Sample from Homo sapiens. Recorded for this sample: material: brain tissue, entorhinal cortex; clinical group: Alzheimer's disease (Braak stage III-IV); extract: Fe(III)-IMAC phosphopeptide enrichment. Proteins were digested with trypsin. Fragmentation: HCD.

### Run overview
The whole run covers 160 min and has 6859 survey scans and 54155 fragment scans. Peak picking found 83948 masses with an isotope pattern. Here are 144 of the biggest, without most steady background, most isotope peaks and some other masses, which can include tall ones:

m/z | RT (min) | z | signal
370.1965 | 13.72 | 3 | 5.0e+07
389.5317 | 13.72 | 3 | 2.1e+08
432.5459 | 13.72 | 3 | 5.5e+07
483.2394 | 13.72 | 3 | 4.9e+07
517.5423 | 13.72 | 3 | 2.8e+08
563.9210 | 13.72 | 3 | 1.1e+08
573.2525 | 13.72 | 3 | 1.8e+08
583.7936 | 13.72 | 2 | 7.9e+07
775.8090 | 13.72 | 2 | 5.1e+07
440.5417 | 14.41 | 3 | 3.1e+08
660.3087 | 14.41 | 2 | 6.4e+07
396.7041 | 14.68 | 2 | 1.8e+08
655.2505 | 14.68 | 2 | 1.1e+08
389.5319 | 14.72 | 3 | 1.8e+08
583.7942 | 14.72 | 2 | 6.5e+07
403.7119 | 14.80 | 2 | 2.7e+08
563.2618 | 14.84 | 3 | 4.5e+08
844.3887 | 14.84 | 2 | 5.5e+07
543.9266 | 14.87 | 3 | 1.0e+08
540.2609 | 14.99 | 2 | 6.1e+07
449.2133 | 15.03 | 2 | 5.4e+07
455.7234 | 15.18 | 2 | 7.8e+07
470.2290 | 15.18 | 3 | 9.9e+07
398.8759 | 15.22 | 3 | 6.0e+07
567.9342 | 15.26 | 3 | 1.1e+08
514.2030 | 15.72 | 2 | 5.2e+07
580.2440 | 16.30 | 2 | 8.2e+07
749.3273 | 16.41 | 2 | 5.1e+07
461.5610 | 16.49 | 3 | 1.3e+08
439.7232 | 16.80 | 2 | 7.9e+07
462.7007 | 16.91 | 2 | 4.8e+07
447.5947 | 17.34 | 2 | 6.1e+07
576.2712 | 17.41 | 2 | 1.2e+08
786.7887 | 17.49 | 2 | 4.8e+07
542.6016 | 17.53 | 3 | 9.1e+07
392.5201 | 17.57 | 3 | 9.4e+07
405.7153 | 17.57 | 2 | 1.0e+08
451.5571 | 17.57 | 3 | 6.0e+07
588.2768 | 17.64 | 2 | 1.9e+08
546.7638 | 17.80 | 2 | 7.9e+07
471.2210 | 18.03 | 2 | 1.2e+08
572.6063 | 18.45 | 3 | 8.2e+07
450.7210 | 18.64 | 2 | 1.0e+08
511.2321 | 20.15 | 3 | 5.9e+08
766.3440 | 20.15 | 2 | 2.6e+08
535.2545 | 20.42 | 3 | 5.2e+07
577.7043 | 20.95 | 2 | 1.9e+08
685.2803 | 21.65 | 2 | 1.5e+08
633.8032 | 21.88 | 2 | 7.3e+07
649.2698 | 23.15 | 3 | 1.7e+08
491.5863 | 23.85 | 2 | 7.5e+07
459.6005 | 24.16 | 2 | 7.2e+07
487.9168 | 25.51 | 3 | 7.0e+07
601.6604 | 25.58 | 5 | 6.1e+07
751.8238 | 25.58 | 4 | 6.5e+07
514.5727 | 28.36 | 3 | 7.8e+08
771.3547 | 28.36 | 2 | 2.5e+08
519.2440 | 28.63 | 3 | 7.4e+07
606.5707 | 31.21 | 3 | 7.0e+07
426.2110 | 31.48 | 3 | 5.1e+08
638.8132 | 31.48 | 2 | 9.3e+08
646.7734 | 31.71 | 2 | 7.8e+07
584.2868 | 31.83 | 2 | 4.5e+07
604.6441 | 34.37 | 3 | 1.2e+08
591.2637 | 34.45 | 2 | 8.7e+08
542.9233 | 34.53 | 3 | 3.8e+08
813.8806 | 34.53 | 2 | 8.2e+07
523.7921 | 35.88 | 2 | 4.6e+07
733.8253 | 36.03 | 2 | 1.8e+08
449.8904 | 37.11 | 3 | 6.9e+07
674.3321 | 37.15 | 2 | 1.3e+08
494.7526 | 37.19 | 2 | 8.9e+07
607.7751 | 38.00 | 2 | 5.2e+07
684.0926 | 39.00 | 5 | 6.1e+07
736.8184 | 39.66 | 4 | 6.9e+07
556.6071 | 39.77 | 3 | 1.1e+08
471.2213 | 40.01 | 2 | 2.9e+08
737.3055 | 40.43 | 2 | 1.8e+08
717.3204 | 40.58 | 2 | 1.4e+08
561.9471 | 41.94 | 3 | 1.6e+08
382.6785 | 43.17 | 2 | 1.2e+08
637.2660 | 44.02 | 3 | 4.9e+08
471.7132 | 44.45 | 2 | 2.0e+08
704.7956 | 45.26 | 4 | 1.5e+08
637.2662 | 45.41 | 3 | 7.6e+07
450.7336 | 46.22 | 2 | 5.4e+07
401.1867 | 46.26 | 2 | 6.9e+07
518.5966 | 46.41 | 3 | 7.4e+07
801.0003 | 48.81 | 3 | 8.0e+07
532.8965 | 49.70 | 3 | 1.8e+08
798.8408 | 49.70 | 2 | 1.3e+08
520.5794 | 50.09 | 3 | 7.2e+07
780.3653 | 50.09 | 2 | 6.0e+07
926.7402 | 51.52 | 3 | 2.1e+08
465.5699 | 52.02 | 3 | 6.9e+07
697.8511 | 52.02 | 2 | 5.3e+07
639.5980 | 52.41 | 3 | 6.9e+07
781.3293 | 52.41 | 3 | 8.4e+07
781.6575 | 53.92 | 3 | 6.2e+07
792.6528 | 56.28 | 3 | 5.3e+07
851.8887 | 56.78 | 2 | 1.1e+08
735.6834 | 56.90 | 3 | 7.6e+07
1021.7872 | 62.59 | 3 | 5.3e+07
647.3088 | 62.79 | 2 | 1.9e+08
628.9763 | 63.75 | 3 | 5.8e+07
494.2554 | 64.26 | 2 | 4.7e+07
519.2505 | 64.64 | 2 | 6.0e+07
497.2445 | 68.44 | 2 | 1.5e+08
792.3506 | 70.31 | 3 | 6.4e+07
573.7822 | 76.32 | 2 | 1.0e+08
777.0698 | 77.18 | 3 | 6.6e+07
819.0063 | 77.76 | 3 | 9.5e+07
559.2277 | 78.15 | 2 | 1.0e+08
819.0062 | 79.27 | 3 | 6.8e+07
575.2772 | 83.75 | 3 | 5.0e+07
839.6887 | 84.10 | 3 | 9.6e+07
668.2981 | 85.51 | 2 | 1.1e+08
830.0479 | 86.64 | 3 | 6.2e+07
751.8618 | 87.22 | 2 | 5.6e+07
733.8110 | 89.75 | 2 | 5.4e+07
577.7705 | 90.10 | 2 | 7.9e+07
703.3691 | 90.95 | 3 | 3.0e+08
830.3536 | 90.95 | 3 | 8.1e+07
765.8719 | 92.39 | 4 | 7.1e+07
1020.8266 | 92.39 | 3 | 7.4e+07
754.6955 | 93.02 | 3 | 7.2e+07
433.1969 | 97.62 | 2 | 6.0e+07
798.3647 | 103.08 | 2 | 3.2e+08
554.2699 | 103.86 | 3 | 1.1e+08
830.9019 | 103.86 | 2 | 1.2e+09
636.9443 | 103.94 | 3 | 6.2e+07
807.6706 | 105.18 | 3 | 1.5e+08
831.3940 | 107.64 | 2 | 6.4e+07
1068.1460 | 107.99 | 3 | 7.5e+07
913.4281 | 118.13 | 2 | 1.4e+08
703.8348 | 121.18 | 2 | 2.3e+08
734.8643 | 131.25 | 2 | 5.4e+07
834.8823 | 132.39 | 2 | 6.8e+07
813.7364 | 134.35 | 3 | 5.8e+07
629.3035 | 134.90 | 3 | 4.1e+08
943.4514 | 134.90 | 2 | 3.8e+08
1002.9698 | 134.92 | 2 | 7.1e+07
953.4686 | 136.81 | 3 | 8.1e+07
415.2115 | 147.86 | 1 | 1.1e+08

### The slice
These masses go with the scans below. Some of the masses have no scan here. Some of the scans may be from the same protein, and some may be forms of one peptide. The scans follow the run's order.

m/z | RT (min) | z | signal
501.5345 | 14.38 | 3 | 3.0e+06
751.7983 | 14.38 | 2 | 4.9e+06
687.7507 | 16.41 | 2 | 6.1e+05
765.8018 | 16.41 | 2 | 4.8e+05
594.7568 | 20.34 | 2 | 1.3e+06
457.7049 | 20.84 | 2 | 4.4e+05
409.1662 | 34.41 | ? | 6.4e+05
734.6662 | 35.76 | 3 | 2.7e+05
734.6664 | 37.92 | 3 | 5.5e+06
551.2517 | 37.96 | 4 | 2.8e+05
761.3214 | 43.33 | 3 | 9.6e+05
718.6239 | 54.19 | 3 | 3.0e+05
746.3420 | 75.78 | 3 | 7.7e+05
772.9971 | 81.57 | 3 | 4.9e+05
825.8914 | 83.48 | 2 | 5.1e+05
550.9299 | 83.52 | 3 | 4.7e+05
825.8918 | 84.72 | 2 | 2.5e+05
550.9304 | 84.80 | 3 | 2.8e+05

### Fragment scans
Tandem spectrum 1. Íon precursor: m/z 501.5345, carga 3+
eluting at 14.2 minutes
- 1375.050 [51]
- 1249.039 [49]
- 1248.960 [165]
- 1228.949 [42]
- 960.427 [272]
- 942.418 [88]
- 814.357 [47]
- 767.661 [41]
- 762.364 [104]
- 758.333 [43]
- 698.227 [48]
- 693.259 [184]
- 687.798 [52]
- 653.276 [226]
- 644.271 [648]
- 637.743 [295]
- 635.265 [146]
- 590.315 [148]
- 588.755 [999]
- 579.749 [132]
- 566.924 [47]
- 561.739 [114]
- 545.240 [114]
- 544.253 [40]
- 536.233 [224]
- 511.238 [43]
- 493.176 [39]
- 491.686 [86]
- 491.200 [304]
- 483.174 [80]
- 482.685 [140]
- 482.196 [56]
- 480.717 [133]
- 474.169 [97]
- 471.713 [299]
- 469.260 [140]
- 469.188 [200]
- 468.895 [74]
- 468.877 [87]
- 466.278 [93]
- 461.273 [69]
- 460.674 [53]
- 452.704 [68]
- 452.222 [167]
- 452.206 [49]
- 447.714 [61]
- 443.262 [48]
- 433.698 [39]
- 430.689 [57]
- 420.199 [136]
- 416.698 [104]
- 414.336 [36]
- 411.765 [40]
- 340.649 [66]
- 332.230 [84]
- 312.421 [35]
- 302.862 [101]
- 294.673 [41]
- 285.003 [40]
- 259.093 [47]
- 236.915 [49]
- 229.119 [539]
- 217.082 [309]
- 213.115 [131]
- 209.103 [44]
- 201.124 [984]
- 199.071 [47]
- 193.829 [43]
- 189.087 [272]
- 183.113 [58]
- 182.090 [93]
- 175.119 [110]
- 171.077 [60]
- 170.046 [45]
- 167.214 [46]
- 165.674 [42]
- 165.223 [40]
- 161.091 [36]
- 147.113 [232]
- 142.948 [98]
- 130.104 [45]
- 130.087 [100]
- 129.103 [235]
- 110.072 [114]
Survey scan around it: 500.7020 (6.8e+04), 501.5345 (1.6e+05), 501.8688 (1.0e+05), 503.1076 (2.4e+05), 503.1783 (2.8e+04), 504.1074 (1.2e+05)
Interpretation: VESEES[Phospho]GDEEGKK, probability 99%
Protein: Protein phosphatase 1 regulatory subunit 7 (PPP1R7, Q15435)
Assignments:
129.103  y1-H2O
130.087  y1-NH3
147.113  y1
189.087  internal ES-CO
199.071  internal ES-H2O
201.124  a2
217.082  internal ES
229.119  b2
259.093  internal EE
332.230  y3
443.262  y4-H2O
461.273  y4
468.877  prec-H3PO4+++
480.717  y9-H3PO4++
545.240  y10-H3PO4++
588.755  y11-H3PO4++
590.315  y5
637.743  y11++
653.276  y12-H3PO4++
693.259  y12-H2O++
762.364  y7
960.427  y9-H3PO4

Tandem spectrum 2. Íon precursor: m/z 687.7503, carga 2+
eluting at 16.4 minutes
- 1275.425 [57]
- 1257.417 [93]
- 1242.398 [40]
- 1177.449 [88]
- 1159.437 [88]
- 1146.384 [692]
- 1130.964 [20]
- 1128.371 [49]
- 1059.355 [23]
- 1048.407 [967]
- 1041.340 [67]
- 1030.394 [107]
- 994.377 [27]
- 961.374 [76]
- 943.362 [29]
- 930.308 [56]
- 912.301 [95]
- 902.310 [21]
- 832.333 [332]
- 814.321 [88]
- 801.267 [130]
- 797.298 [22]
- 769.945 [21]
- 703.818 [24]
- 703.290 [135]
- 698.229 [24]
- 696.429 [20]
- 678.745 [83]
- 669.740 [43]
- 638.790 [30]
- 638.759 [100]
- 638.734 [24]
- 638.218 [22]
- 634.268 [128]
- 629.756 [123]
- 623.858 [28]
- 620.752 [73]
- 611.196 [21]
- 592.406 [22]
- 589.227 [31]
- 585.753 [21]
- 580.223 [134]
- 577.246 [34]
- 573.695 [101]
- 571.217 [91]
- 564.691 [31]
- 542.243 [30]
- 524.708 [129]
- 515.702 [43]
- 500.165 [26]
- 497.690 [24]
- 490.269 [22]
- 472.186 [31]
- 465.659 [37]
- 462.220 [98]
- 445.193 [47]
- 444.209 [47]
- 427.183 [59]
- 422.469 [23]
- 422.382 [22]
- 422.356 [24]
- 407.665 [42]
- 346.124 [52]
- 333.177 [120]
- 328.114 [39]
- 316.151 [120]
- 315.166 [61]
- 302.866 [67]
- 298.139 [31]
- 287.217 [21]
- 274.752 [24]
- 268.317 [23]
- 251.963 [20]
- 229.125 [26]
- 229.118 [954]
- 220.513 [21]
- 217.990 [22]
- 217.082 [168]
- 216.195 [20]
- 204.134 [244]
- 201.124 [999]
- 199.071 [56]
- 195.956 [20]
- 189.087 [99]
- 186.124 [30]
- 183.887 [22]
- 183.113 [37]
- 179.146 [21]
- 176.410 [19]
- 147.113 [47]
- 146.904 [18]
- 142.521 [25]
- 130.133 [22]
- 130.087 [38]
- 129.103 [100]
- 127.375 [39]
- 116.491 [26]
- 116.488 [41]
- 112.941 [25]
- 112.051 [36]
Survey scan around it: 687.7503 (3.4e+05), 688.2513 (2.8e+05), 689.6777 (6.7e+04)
Against scan 1, the neutral mass is about 128.10 Da lighter. Recurring here: scan 1's b2 and y1. Moved by the same mass, divided by the ion's charge: that scan's y3 to 204.134 (y2 here), y4 to 333.177 (y3 here), y5 to 462.220 (y4 here), y7 to 634.268 (y6 here), y11++ to 573.695 (y10++ here).
Interpretation: VESEES[Phospho]GDEEGK, probability 99%
Protein: Protein phosphatase 1 regulatory subunit 7 (PPP1R7, Q15435)
Assignments:
129.103  y1-H2O
130.087  y1-NH3
147.113  y1
186.124  y2-H2O
189.087  internal ES-CO
199.071  internal ES-H2O
201.124  a2
204.134  y2
217.082  internal ES
229.118  b2
298.139  b3-H2O
315.166  y3-H2O
316.151  b3
328.114  internal ESE-H2O
333.177  y3
346.124  internal ESE
427.183  b4-H2O
444.209  y4-H2O
445.193  b4
462.220  y4
465.659  y8++
524.708  y10-H3PO4++
564.691  y10-H2O++
573.695  y10++
577.246  y5
589.227  y11-H3PO4++
634.268  y6
638.218  y11++
638.759  prec-H3PO4++
678.745  prec-H2O++
703.290  y7-H3PO4
801.267  y7
832.333  y8-H3PO4
912.301  y8-H2O
930.308  y8
961.374  y9-H3PO4
1041.340  y9-H2O
1048.407  y10-H3PO4
1059.355  y9
1128.371  y10-H2O
1146.384  y10
1177.449  y11-H3PO4
1257.417  y11-H2O
1275.425  y11

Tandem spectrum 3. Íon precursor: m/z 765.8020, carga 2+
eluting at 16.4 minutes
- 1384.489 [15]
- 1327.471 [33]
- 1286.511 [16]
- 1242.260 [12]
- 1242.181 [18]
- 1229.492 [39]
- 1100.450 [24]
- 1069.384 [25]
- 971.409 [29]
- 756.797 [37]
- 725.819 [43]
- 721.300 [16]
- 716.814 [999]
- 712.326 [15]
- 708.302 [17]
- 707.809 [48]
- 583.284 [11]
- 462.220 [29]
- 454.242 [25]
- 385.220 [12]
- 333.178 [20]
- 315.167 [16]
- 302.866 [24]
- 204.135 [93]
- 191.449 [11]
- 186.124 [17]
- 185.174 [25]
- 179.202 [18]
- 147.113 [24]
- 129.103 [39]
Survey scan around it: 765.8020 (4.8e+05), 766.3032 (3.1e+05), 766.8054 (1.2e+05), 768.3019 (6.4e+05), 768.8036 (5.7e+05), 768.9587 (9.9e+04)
Compared with scan 2, this peptide measures about 156.10 Da heavier. The peaks in common include scan 2's y1, y2, y3 and y4. Moved by the same mass: that scan's b2 to 385.220 (b3 here).
Interpretation: RVES[Phospho]EESGDEEGK, probability 99%
Protein: Protein phosphatase 1 regulatory subunit 7 (PPP1R7, Q15435)
Assignments:
129.103  y1-H2O
147.113  y1
186.124  y2-H2O
204.135  y2
315.167  y3-H2O
333.178  y3
385.220  b3
454.242  b4-H3PO4
462.220  y4
583.284  b5-H3PO4
712.326  b6-H3PO4
716.814  prec-H3PO4++
721.300  y7
756.797  prec-H2O++
971.409  b9-H3PO4
1069.384  b9
1100.450  b10-H3PO4
1229.492  b11-H3PO4
1286.511  b12-H3PO4
1327.471  b11
1384.489  b12

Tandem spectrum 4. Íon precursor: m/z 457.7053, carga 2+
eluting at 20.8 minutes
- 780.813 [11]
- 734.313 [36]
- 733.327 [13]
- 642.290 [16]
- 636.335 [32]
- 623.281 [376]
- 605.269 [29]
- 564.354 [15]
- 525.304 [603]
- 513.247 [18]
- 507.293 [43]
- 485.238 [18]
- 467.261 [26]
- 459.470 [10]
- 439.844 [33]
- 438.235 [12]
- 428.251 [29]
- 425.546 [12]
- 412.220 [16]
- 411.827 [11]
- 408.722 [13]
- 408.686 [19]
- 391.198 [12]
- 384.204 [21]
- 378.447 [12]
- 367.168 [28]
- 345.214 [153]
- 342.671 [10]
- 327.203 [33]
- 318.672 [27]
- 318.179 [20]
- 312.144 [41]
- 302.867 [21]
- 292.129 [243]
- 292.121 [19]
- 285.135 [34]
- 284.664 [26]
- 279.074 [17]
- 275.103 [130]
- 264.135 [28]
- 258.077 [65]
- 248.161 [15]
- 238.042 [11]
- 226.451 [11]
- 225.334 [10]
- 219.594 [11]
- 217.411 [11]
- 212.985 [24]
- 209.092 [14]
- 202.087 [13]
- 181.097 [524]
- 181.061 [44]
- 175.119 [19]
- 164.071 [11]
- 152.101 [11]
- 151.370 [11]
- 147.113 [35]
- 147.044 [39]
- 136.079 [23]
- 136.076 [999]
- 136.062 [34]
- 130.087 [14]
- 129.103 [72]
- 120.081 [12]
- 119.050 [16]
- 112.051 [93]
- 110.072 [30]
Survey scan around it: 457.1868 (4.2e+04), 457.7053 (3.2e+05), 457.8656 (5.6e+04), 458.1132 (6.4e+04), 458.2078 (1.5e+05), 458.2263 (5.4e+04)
Interpretation: YQPT[Phospho]PTK, probability 99%
Protein: Large neutral amino acids transporter small subunit 2 (SLC7A8, Q9UHI5)
Assignments:
129.103  y1-H2O
130.087  y1-NH3
136.076  Y immonium
147.113  y1
248.161  y2
264.135  a2
275.103  b2-NH3
279.074  internal PT[Phospho]
292.129  b2
312.144  y5++
327.203  y3-H2O
345.214  y3
367.168  y6-H2O++
428.251  y4-H3PO4
525.304  y5-H3PO4
605.269  y5-H2O
623.281  y5
733.327  y6-H2O
734.313  y6-NH3

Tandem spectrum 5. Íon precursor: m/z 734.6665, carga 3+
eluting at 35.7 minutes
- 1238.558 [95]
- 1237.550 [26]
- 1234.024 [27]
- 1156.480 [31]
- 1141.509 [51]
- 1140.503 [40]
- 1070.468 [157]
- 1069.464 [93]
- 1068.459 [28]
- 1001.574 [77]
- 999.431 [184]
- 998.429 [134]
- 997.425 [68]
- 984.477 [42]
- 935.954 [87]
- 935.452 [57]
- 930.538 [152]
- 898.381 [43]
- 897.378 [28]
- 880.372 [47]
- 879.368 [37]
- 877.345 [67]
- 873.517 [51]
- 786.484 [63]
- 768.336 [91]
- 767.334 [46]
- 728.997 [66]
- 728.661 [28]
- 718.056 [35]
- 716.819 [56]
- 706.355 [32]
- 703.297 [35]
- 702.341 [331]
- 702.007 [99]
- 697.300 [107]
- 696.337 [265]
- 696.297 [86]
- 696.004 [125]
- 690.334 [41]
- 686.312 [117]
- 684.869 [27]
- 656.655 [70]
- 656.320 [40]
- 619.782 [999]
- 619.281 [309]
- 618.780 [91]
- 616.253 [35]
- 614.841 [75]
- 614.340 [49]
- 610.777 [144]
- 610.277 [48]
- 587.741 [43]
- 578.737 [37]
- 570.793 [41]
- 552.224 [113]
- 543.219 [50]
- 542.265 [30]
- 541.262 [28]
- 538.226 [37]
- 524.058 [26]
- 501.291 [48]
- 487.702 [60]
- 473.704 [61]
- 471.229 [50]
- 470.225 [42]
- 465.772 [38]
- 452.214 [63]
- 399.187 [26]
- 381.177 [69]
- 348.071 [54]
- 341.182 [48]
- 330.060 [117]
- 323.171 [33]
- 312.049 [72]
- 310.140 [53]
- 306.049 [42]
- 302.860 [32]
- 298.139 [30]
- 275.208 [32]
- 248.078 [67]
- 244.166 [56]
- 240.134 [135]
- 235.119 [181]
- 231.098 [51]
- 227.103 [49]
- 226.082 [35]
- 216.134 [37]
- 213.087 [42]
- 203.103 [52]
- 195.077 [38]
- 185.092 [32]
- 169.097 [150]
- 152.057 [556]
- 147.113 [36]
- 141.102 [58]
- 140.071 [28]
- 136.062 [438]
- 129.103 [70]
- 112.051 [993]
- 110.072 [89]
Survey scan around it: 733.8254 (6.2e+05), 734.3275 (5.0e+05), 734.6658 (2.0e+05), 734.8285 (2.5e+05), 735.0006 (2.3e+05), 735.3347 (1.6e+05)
Interpretation: HPGGGESDAS[Phospho]PEAGSGGGGVALKK, probability 80% or HPGGGES[Phospho]DASPEAGSGGGGVALKK, probability 5%
Too few site-determining ions to place the modification firmly.
Protein: Large neutral amino acids transporter small subunit 2 (SLC7A8, Q9UHI5)
Assignments for the leading candidate:
110.072  H immonium
129.103  y1-H2O
147.113  y1
235.119  b2
275.208  y2
465.772  y11++
487.702  b11-H3PO4++
501.291  y12++
552.224  b12-H3PO4++
587.741  b13-H3PO4++
614.340  y14++
616.253  b14-H3PO4++
702.007  prec-H3PO4+++
728.661  prec-H2O+++
728.997  prec-NH3+++
786.484  y9
873.517  y10
877.345  b10-H3PO4
930.538  y11
935.452  y22-H3PO4++
935.954  y22-H3PO4++ iso1
1001.574  y12

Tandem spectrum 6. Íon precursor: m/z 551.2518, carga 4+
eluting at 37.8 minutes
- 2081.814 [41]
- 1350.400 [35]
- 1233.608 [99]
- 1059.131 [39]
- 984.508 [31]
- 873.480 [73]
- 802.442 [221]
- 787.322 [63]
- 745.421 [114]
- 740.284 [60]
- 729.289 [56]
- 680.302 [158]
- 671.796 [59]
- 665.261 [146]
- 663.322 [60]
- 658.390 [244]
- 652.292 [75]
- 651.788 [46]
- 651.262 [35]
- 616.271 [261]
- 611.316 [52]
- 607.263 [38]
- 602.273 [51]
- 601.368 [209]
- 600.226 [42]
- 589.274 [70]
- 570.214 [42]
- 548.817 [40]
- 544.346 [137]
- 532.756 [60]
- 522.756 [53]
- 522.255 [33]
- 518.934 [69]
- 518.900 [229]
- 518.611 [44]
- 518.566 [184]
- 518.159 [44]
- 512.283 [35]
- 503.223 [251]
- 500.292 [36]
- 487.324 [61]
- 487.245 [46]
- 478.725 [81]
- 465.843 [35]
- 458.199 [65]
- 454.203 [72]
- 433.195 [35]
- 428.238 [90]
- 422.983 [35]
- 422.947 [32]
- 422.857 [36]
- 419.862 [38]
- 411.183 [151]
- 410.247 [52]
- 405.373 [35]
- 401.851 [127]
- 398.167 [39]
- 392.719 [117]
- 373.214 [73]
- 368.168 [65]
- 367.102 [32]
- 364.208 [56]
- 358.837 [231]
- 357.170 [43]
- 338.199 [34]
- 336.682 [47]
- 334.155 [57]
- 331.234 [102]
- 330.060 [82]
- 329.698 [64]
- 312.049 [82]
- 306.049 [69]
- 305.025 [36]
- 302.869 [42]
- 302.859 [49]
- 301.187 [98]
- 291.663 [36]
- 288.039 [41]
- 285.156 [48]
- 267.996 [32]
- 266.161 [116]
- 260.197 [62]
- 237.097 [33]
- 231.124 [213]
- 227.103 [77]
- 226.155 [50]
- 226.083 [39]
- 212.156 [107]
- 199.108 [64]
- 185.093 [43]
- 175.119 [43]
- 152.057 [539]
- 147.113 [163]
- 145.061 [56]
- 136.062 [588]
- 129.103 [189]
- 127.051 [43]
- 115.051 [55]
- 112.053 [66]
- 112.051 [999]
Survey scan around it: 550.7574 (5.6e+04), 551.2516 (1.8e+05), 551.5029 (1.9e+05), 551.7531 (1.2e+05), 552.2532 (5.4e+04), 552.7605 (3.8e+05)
Interpretation: KHPGGGESDAS[Phospho]PEAGSGGGGVALK, probability 95%
Protein: Large neutral amino acids transporter small subunit 2 (SLC7A8, Q9UHI5)
Assignments:
129.103  y1-H2O
147.113  y1
260.197  y2
266.161  b2
285.156  internal GGVA
301.187  y7++
329.698  y8++
331.234  y3
364.208  y9-H2O++
373.214  y9++
392.719  y10-H2O++
398.167  internal PGGGE
428.238  y11-H2O++
433.195  b9++
487.324  y5
503.223  b11-H3PO4++
544.346  y6
601.368  y7
616.271  b13-H3PO4++
651.788  b14-H3PO4++
658.390  y8
663.322  b7
665.261  b13++
680.302  b15-H3PO4++
729.289  b15++
745.421  y9
802.442  y10
873.480  y11
984.508  y12-H2O

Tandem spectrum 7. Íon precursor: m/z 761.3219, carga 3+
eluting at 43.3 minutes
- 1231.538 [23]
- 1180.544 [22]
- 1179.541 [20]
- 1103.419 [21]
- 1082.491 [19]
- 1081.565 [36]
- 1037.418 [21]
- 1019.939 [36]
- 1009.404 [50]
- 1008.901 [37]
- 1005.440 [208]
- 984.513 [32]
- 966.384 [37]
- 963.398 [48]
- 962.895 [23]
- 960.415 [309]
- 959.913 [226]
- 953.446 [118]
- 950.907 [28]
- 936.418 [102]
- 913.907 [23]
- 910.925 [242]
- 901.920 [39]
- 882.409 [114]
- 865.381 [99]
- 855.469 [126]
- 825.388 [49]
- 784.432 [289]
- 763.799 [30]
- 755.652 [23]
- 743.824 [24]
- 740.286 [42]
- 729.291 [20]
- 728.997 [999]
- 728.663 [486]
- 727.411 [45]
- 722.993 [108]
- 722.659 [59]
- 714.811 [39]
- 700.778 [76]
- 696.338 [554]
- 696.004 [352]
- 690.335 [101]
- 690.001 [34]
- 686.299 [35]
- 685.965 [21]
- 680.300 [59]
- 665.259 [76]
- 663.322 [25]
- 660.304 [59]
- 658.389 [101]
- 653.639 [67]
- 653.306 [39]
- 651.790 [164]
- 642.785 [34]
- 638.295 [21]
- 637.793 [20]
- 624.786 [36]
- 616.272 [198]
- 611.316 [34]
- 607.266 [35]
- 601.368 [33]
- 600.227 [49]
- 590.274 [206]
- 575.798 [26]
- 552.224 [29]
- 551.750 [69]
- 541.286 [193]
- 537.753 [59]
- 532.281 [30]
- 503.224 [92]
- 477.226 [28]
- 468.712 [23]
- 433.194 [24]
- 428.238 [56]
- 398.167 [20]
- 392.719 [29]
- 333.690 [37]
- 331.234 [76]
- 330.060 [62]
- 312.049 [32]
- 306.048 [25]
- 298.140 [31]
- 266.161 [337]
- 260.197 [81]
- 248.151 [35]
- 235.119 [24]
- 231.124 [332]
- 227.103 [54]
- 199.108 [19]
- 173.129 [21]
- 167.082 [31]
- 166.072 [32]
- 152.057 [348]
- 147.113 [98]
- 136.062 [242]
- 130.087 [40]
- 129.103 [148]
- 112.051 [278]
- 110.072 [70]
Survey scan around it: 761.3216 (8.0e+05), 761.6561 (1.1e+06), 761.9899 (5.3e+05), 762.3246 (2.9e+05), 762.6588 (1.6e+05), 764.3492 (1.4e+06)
Compared with scan 6, the neutral mass is about 79.97 Da heavier. The peaks in common include that scan's b9++, b13++, b15++, y1, y2, y3, y7 and y8. Moved by the same mass: scan 6's y9 to 825.388, y10 to 882.409, y11 to 953.446.
Interpretation: KHPGGGESDAS[Phospho]PEAGS[Phospho]GGGGVALK, probability 99%
Protein: Large neutral amino acids transporter small subunit 2 (SLC7A8, Q9UHI5)
Assignments:
110.072  H immonium
129.103  y1-H2O
130.087  y1-NH3
147.113  y1
199.108  internal PE-CO
227.103  internal PE
235.119  internal HP
248.151  b2-H2O
260.197  y2
266.161  b2
298.140  internal PEA
331.234  y3
392.719  y10-H3PO4++
398.167  internal PGGGE
428.238  y11-H3PO4++
433.194  b9++
468.712  b10++
477.226  y11++
503.224  b11-H3PO4++
541.286  y13-H3PO4++
551.750  b12-H3PO4++
590.274  y13++
601.368  y7
616.272  b13-H3PO4++
624.786  y14-H3PO4++
651.790  b14-H3PO4++
658.389  y8
660.304  y15-H3PO4++
663.322  b7
665.259  b13++
680.300  b15-H3PO4++
700.778  b14++
727.411  y9-H3PO4
728.663  prec-H3PO4+++
728.997  prec-H3PO4+++ iso1
729.291  b15++
755.652  prec-NH3+++
763.799  b16-H3PO4++
784.432  y10-H3PO4
825.388  y9
855.469  y11-H3PO4
865.381  b9
882.409  y10
936.418  b10
953.446  y11
959.913  y22-H3PO4++
960.415  y22-H3PO4++ iso1
962.895  b22-H3PO4++
963.398  b22-H3PO4++ iso1
984.513  y12-H3PO4
1005.440  b11-H3PO4
1008.901  y22++
1009.404  y22++ iso1
1081.565  y13-H3PO4
1082.491  y12
1103.419  b11
1179.541  y13
1180.544  y13 iso1
1231.538  b13-H3PO4

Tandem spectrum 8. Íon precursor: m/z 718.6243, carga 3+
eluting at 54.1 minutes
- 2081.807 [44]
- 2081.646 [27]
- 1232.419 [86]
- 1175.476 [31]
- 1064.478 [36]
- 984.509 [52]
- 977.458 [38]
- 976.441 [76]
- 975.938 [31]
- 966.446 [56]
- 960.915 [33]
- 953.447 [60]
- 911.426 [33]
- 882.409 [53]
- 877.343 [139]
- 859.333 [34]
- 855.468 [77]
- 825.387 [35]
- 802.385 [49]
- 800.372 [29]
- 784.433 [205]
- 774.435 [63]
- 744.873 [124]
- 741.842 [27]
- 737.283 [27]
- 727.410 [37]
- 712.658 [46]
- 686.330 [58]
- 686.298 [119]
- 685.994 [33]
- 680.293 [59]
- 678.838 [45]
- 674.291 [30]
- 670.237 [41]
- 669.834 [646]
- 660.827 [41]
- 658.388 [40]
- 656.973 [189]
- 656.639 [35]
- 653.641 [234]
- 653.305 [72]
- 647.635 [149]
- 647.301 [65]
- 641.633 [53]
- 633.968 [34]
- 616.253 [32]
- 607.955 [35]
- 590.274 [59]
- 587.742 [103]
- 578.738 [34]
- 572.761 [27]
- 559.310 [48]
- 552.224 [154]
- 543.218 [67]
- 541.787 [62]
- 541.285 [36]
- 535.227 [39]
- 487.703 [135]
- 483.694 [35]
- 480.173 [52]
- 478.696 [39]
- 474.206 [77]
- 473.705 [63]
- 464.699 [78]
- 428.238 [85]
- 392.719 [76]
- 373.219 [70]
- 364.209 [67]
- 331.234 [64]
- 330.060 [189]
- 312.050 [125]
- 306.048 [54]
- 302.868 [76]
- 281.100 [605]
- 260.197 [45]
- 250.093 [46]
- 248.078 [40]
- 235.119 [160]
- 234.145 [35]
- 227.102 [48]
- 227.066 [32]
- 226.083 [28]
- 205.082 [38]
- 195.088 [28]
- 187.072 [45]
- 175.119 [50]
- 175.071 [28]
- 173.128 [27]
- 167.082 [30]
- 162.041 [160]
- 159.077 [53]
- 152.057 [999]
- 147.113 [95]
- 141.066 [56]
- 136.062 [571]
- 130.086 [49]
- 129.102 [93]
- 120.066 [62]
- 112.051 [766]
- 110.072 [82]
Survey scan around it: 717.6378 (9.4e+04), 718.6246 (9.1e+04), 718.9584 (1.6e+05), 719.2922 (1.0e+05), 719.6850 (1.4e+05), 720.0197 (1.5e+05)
Compared with scan 6, the neutral mass is about 48.13 Da lighter. The peaks in common include scan 6's y1, y2, y3 and y8.
Interpretation: HPGGGESDAS[Phospho]PEAGS[Phospho]GGGGVALK, probability 98%
Protein: Large neutral amino acids transporter small subunit 2 (SLC7A8, Q9UHI5)
Assignments:
110.072  H immonium
129.102  y1-H2O
130.086  y1-NH3
147.113  y1
235.119  b2
260.197  y2
331.234  y3
364.209  y9-H3PO4++
392.719  y10-H3PO4++
428.238  y11-H3PO4++
487.703  b11-H3PO4++
535.227  b6
541.285  y13-H3PO4++
552.224  b12-H3PO4++
587.742  b13-H3PO4++
590.274  y13++
616.253  b14-H3PO4++
658.388  y8
727.410  y9-H3PO4
737.283  b8
784.433  y10-H3PO4
825.387  y9
855.468  y11-H3PO4
877.343  b10-H3PO4
882.409  y10
953.447  y11
984.509  y12-H3PO4
1064.478  y12-H2O

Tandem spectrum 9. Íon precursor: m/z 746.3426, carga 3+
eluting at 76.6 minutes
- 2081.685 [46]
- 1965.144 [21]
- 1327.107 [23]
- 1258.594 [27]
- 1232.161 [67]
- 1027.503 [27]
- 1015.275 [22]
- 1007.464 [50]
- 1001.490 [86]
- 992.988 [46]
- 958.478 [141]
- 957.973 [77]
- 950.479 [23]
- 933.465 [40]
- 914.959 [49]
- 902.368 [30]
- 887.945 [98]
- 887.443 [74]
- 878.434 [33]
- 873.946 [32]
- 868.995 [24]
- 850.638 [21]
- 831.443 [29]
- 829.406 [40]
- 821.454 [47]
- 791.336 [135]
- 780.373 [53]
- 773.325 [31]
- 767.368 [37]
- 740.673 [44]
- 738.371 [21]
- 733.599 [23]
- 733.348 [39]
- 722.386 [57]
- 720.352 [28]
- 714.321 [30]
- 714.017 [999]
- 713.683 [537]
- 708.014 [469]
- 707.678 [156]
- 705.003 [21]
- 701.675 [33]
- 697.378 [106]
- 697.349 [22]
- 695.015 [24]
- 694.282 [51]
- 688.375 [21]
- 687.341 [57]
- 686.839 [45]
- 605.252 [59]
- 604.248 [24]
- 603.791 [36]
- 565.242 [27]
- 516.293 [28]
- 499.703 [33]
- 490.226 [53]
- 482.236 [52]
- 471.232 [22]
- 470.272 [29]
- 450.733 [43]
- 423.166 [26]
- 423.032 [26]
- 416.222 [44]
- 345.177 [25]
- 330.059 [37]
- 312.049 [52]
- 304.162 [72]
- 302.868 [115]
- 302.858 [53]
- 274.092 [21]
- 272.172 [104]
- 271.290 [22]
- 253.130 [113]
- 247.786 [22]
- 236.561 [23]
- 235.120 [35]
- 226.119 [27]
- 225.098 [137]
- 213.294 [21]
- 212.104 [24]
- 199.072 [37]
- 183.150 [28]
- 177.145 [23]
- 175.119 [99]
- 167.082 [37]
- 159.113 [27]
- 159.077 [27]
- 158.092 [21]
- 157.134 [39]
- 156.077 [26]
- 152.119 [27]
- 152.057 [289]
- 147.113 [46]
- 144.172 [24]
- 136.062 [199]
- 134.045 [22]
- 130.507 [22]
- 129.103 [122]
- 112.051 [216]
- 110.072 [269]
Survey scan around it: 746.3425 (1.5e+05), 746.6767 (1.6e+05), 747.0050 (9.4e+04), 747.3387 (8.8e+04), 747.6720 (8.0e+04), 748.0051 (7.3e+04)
Interpretation: HSSGIVADLS[Phospho]EQSLKDGEER, probability 98%
Protein: Protein phosphatase 1 regulatory subunit 7 (PPP1R7, Q15435)
Assignments:
110.072  H immonium
158.092  y1-NH3
175.119  y1
225.098  b2
304.162  y2
345.177  internal SSGI
482.236  b5
490.226  y4
603.791  b12-H3PO4++
605.252  y5
686.839  y12-H3PO4++
687.341  y12-H3PO4++ iso1
713.683  prec-H3PO4+++
714.017  prec-H3PO4+++ iso1
733.348  y6
740.673  prec-NH3+++
767.368  b8
829.406  y7-NH3
933.465  y8
957.973  y18-H3PO4++
958.478  y18-H3PO4++ iso1
1001.490  y19-H3PO4++

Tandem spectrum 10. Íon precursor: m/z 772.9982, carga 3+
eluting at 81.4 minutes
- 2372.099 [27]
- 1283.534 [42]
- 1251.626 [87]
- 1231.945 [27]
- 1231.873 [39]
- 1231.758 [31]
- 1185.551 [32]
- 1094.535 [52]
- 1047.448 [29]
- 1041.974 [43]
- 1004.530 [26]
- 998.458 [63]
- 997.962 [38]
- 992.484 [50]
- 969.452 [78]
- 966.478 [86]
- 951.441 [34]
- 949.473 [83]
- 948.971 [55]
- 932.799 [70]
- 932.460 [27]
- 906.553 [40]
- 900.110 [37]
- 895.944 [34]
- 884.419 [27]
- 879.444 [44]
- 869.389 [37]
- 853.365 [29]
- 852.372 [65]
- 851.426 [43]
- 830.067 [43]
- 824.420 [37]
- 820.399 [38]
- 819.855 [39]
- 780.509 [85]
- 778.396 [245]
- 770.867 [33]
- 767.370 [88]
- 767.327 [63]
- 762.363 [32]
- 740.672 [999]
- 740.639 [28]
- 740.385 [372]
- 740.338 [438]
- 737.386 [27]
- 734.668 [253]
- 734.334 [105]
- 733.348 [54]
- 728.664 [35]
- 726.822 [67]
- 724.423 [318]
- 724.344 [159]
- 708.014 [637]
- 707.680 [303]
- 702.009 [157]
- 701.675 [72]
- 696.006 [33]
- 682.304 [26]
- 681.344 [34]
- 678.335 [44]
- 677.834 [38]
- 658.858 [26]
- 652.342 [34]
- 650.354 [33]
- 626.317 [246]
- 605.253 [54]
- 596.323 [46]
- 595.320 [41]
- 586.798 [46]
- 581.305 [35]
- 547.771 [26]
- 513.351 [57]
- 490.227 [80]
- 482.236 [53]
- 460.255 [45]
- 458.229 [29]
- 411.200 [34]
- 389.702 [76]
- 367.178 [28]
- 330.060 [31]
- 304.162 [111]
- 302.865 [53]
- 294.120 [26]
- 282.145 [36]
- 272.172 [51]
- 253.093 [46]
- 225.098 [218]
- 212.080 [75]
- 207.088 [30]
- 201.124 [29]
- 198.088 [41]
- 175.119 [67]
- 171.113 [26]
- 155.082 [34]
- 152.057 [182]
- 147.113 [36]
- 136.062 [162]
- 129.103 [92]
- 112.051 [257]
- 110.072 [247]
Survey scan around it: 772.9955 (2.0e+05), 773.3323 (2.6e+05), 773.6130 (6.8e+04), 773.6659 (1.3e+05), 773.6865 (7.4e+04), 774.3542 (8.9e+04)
Compared with scan 9, the neutral mass is about 79.97 Da heavier. The peaks in common include scan 9's b2, b5, b8, y1, y2, y4, y5 and y6.
Interpretation: HSSGIVADLS[Phospho]EQS[Phospho]LKDGEER, probability 99%
Protein: Protein phosphatase 1 regulatory subunit 7 (PPP1R7, Q15435)
Assignments:
110.072  H immonium
175.119  y1
207.088  b2-H2O
225.098  b2
294.120  b3-H2O
304.162  y2
367.178  y6++
458.229  y8-H3PO4++
482.236  b5
490.227  y4
581.305  b6
605.253  y5
652.342  b7
726.822  y12-H3PO4++
733.348  y6
740.338  prec-H3PO4+++
740.672  prec-H3PO4+++ iso1
767.327  prec-NH3+++
767.370  b8
819.855  y14-H3PO4++
869.389  y15-H3PO4++
949.473  b10-H3PO4
997.962  y18-H3PO4++
998.458  y18-H3PO4++ iso1
1047.448  b10

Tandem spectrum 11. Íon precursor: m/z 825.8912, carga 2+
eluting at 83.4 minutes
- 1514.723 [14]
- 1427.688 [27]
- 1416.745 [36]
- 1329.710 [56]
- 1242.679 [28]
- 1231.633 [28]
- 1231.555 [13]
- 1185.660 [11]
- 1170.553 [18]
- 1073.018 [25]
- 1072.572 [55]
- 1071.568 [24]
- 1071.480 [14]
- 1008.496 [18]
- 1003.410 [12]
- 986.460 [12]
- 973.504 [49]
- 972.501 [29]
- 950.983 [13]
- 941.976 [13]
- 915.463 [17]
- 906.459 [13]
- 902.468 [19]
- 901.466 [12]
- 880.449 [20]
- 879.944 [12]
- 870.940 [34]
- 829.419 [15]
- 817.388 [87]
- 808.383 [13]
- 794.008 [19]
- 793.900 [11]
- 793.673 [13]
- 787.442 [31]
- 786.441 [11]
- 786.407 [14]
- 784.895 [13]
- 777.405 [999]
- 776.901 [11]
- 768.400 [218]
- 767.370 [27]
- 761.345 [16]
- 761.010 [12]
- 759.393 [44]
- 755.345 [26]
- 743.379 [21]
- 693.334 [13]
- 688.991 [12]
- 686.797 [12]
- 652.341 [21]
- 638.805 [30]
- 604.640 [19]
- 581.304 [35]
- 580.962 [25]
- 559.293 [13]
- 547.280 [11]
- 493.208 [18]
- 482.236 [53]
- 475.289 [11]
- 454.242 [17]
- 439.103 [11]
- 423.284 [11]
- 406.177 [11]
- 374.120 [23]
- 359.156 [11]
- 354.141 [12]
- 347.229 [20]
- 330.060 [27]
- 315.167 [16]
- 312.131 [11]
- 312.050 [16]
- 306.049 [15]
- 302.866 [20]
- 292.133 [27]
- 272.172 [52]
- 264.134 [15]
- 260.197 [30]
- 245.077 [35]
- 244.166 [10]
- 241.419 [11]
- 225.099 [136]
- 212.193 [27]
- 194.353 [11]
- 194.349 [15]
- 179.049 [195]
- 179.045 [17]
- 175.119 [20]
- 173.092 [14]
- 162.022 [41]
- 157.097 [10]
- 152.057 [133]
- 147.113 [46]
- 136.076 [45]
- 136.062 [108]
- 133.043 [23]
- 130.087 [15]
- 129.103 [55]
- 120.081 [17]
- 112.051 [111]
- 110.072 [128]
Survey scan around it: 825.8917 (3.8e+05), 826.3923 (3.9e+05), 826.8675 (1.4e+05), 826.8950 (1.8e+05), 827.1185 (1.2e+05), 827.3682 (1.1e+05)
Compared with scan 9, the neutral mass is about 586.24 Da lighter. The peaks in common include scan 9's b2, b5 and b8. Shifted by that mass: that scan's y6 to 147.113 (y1 here), y8 to 347.229 (y3 here).
Interpretation: HSSGIVADLS[Phospho]EQSLK, probability 99%
Protein: Protein phosphatase 1 regulatory subunit 7 (PPP1R7, Q15435)
Assignments:
110.072  H immonium
129.103  y1-H2O
130.087  y1-NH3
147.113  y1
225.099  b2
260.197  y2
312.131  b3
347.229  y3
454.242  a5
475.289  y4
482.236  b5
581.304  b6
652.341  b7
767.370  b8
776.901  prec-H3PO4++
786.441  y7-H3PO4
880.449  b9
901.466  y8-H3PO4
972.501  y9-H3PO4
1071.568  y10-H3PO4

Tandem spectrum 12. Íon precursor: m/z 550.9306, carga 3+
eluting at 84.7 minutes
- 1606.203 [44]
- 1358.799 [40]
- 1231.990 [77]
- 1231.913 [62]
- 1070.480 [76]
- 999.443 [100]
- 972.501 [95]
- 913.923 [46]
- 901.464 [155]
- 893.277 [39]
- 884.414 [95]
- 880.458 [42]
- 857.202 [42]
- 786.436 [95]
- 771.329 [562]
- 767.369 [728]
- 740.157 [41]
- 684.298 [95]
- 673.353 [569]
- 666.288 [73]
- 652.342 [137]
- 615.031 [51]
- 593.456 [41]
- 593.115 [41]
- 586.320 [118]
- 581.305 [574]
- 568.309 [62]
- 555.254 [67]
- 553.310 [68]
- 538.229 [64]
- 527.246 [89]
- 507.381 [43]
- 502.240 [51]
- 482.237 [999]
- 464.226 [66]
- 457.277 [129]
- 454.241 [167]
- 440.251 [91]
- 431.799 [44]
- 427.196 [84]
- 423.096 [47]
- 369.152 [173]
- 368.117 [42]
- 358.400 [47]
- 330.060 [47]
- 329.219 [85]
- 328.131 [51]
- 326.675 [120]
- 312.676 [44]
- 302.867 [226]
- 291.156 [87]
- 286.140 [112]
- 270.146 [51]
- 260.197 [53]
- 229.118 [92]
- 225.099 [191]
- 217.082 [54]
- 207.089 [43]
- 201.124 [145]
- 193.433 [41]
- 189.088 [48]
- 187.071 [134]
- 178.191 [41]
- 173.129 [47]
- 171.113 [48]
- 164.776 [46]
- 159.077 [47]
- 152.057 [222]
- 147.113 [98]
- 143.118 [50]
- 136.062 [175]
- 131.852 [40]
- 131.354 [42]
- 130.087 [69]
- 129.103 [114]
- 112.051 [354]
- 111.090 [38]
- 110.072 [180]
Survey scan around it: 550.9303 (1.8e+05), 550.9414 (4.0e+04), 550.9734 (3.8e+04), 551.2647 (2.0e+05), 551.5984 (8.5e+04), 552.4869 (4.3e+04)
Same neutral mass as scan 11, at another charge. A modification may sit on another residue here, which would move the fragments between the two sites. Shared peaks include that scan's b2, b5, b6, b7, b8, b9, y1 and y2.
Interpretation: HSSGIVADLSEQS[Phospho]LK, probability 99%
Protein: Protein phosphatase 1 regulatory subunit 7 (PPP1R7, Q15435)
Assignments:
110.072  H immonium
129.103  y1-H2O
130.087  y1-NH3
143.118  internal GI-CO
147.113  y1
159.077  internal AD-CO
171.113  internal GI
173.129  internal LS-CO
187.071  internal AD
189.088  internal SE-CO
201.124  internal LS
207.089  b2-H2O
217.082  internal SE
225.099  b2
229.118  internal DL
260.197  y2
286.140  internal VAD
291.156  b6++
326.675  b7++
329.219  y3-H3PO4
369.152  b4
427.196  y3
454.241  a5
457.277  y4-H3PO4
464.226  b5-H2O
482.237  b5
538.229  y4-NH3
553.310  a6
555.254  y4
581.305  b6
586.320  y5-H3PO4
652.342  b7
666.288  y5-H2O
673.353  y6-H3PO4
684.298  y5
767.369  b8
771.329  y6
786.436  y7-H3PO4
880.458  b9
884.414  y7
901.464  y8-H3PO4
972.501  y9-H3PO4
999.443  y8
1070.480  y9

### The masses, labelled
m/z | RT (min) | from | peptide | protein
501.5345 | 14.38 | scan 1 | VESEES[Phospho]GDEEGKK | PPP1R7
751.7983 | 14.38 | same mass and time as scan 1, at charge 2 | VESEES[Phospho]GDEEGKK | PPP1R7
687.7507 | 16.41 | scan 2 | VESEES[Phospho]GDEEGK | PPP1R7
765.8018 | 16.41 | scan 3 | RVES[Phospho]EESGDEEGK | PPP1R7
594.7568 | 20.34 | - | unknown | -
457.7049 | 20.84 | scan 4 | YQPT[Phospho]PTK | SLC7A8
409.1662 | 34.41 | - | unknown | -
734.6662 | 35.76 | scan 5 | HPGGGESDAS[Phospho]PEAGSGGGGVALKK (site uncertain) | SLC7A8
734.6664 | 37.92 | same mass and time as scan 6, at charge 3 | KHPGGGESDAS[Phospho]PEAGSGGGGVALK | SLC7A8
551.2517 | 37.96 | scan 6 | KHPGGGESDAS[Phospho]PEAGSGGGGVALK | SLC7A8
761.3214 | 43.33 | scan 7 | KHPGGGESDAS[Phospho]PEAGS[Phospho]GGGGVALK | SLC7A8
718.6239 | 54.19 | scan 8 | HPGGGESDAS[Phospho]PEAGS[Phospho]GGGGVALK | SLC7A8
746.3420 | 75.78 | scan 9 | HSSGIVADLS[Phospho]EQSLKDGEER | PPP1R7
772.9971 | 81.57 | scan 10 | HSSGIVADLS[Phospho]EQS[Phospho]LKDGEER | PPP1R7
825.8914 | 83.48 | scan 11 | HSSGIVADLS[Phospho]EQSLK | PPP1R7
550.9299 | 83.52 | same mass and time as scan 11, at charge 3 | HSSGIVADLS[Phospho]EQSLK | PPP1R7
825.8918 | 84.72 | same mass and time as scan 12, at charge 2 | HSSGIVADLSEQS[Phospho]LK | PPP1R7
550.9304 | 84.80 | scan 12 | HSSGIVADLSEQS[Phospho]LK | PPP1R7

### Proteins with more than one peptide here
- Scans 1, 2, 3, 9, 10, 11 and 12: 5 peptides of Protein phosphatase 1 regulatory subunit 7 (PPP1R7, Q15435). These scans cover residues 21-54 of its 360 residues.
- Scans 4, 5, 6, 7 and 8: 4 peptides of Large neutral amino acids transporter small subunit 2 (SLC7A8, Q9UHI5). These scans cover residues 14-38 and 519-525 of its 535 residues.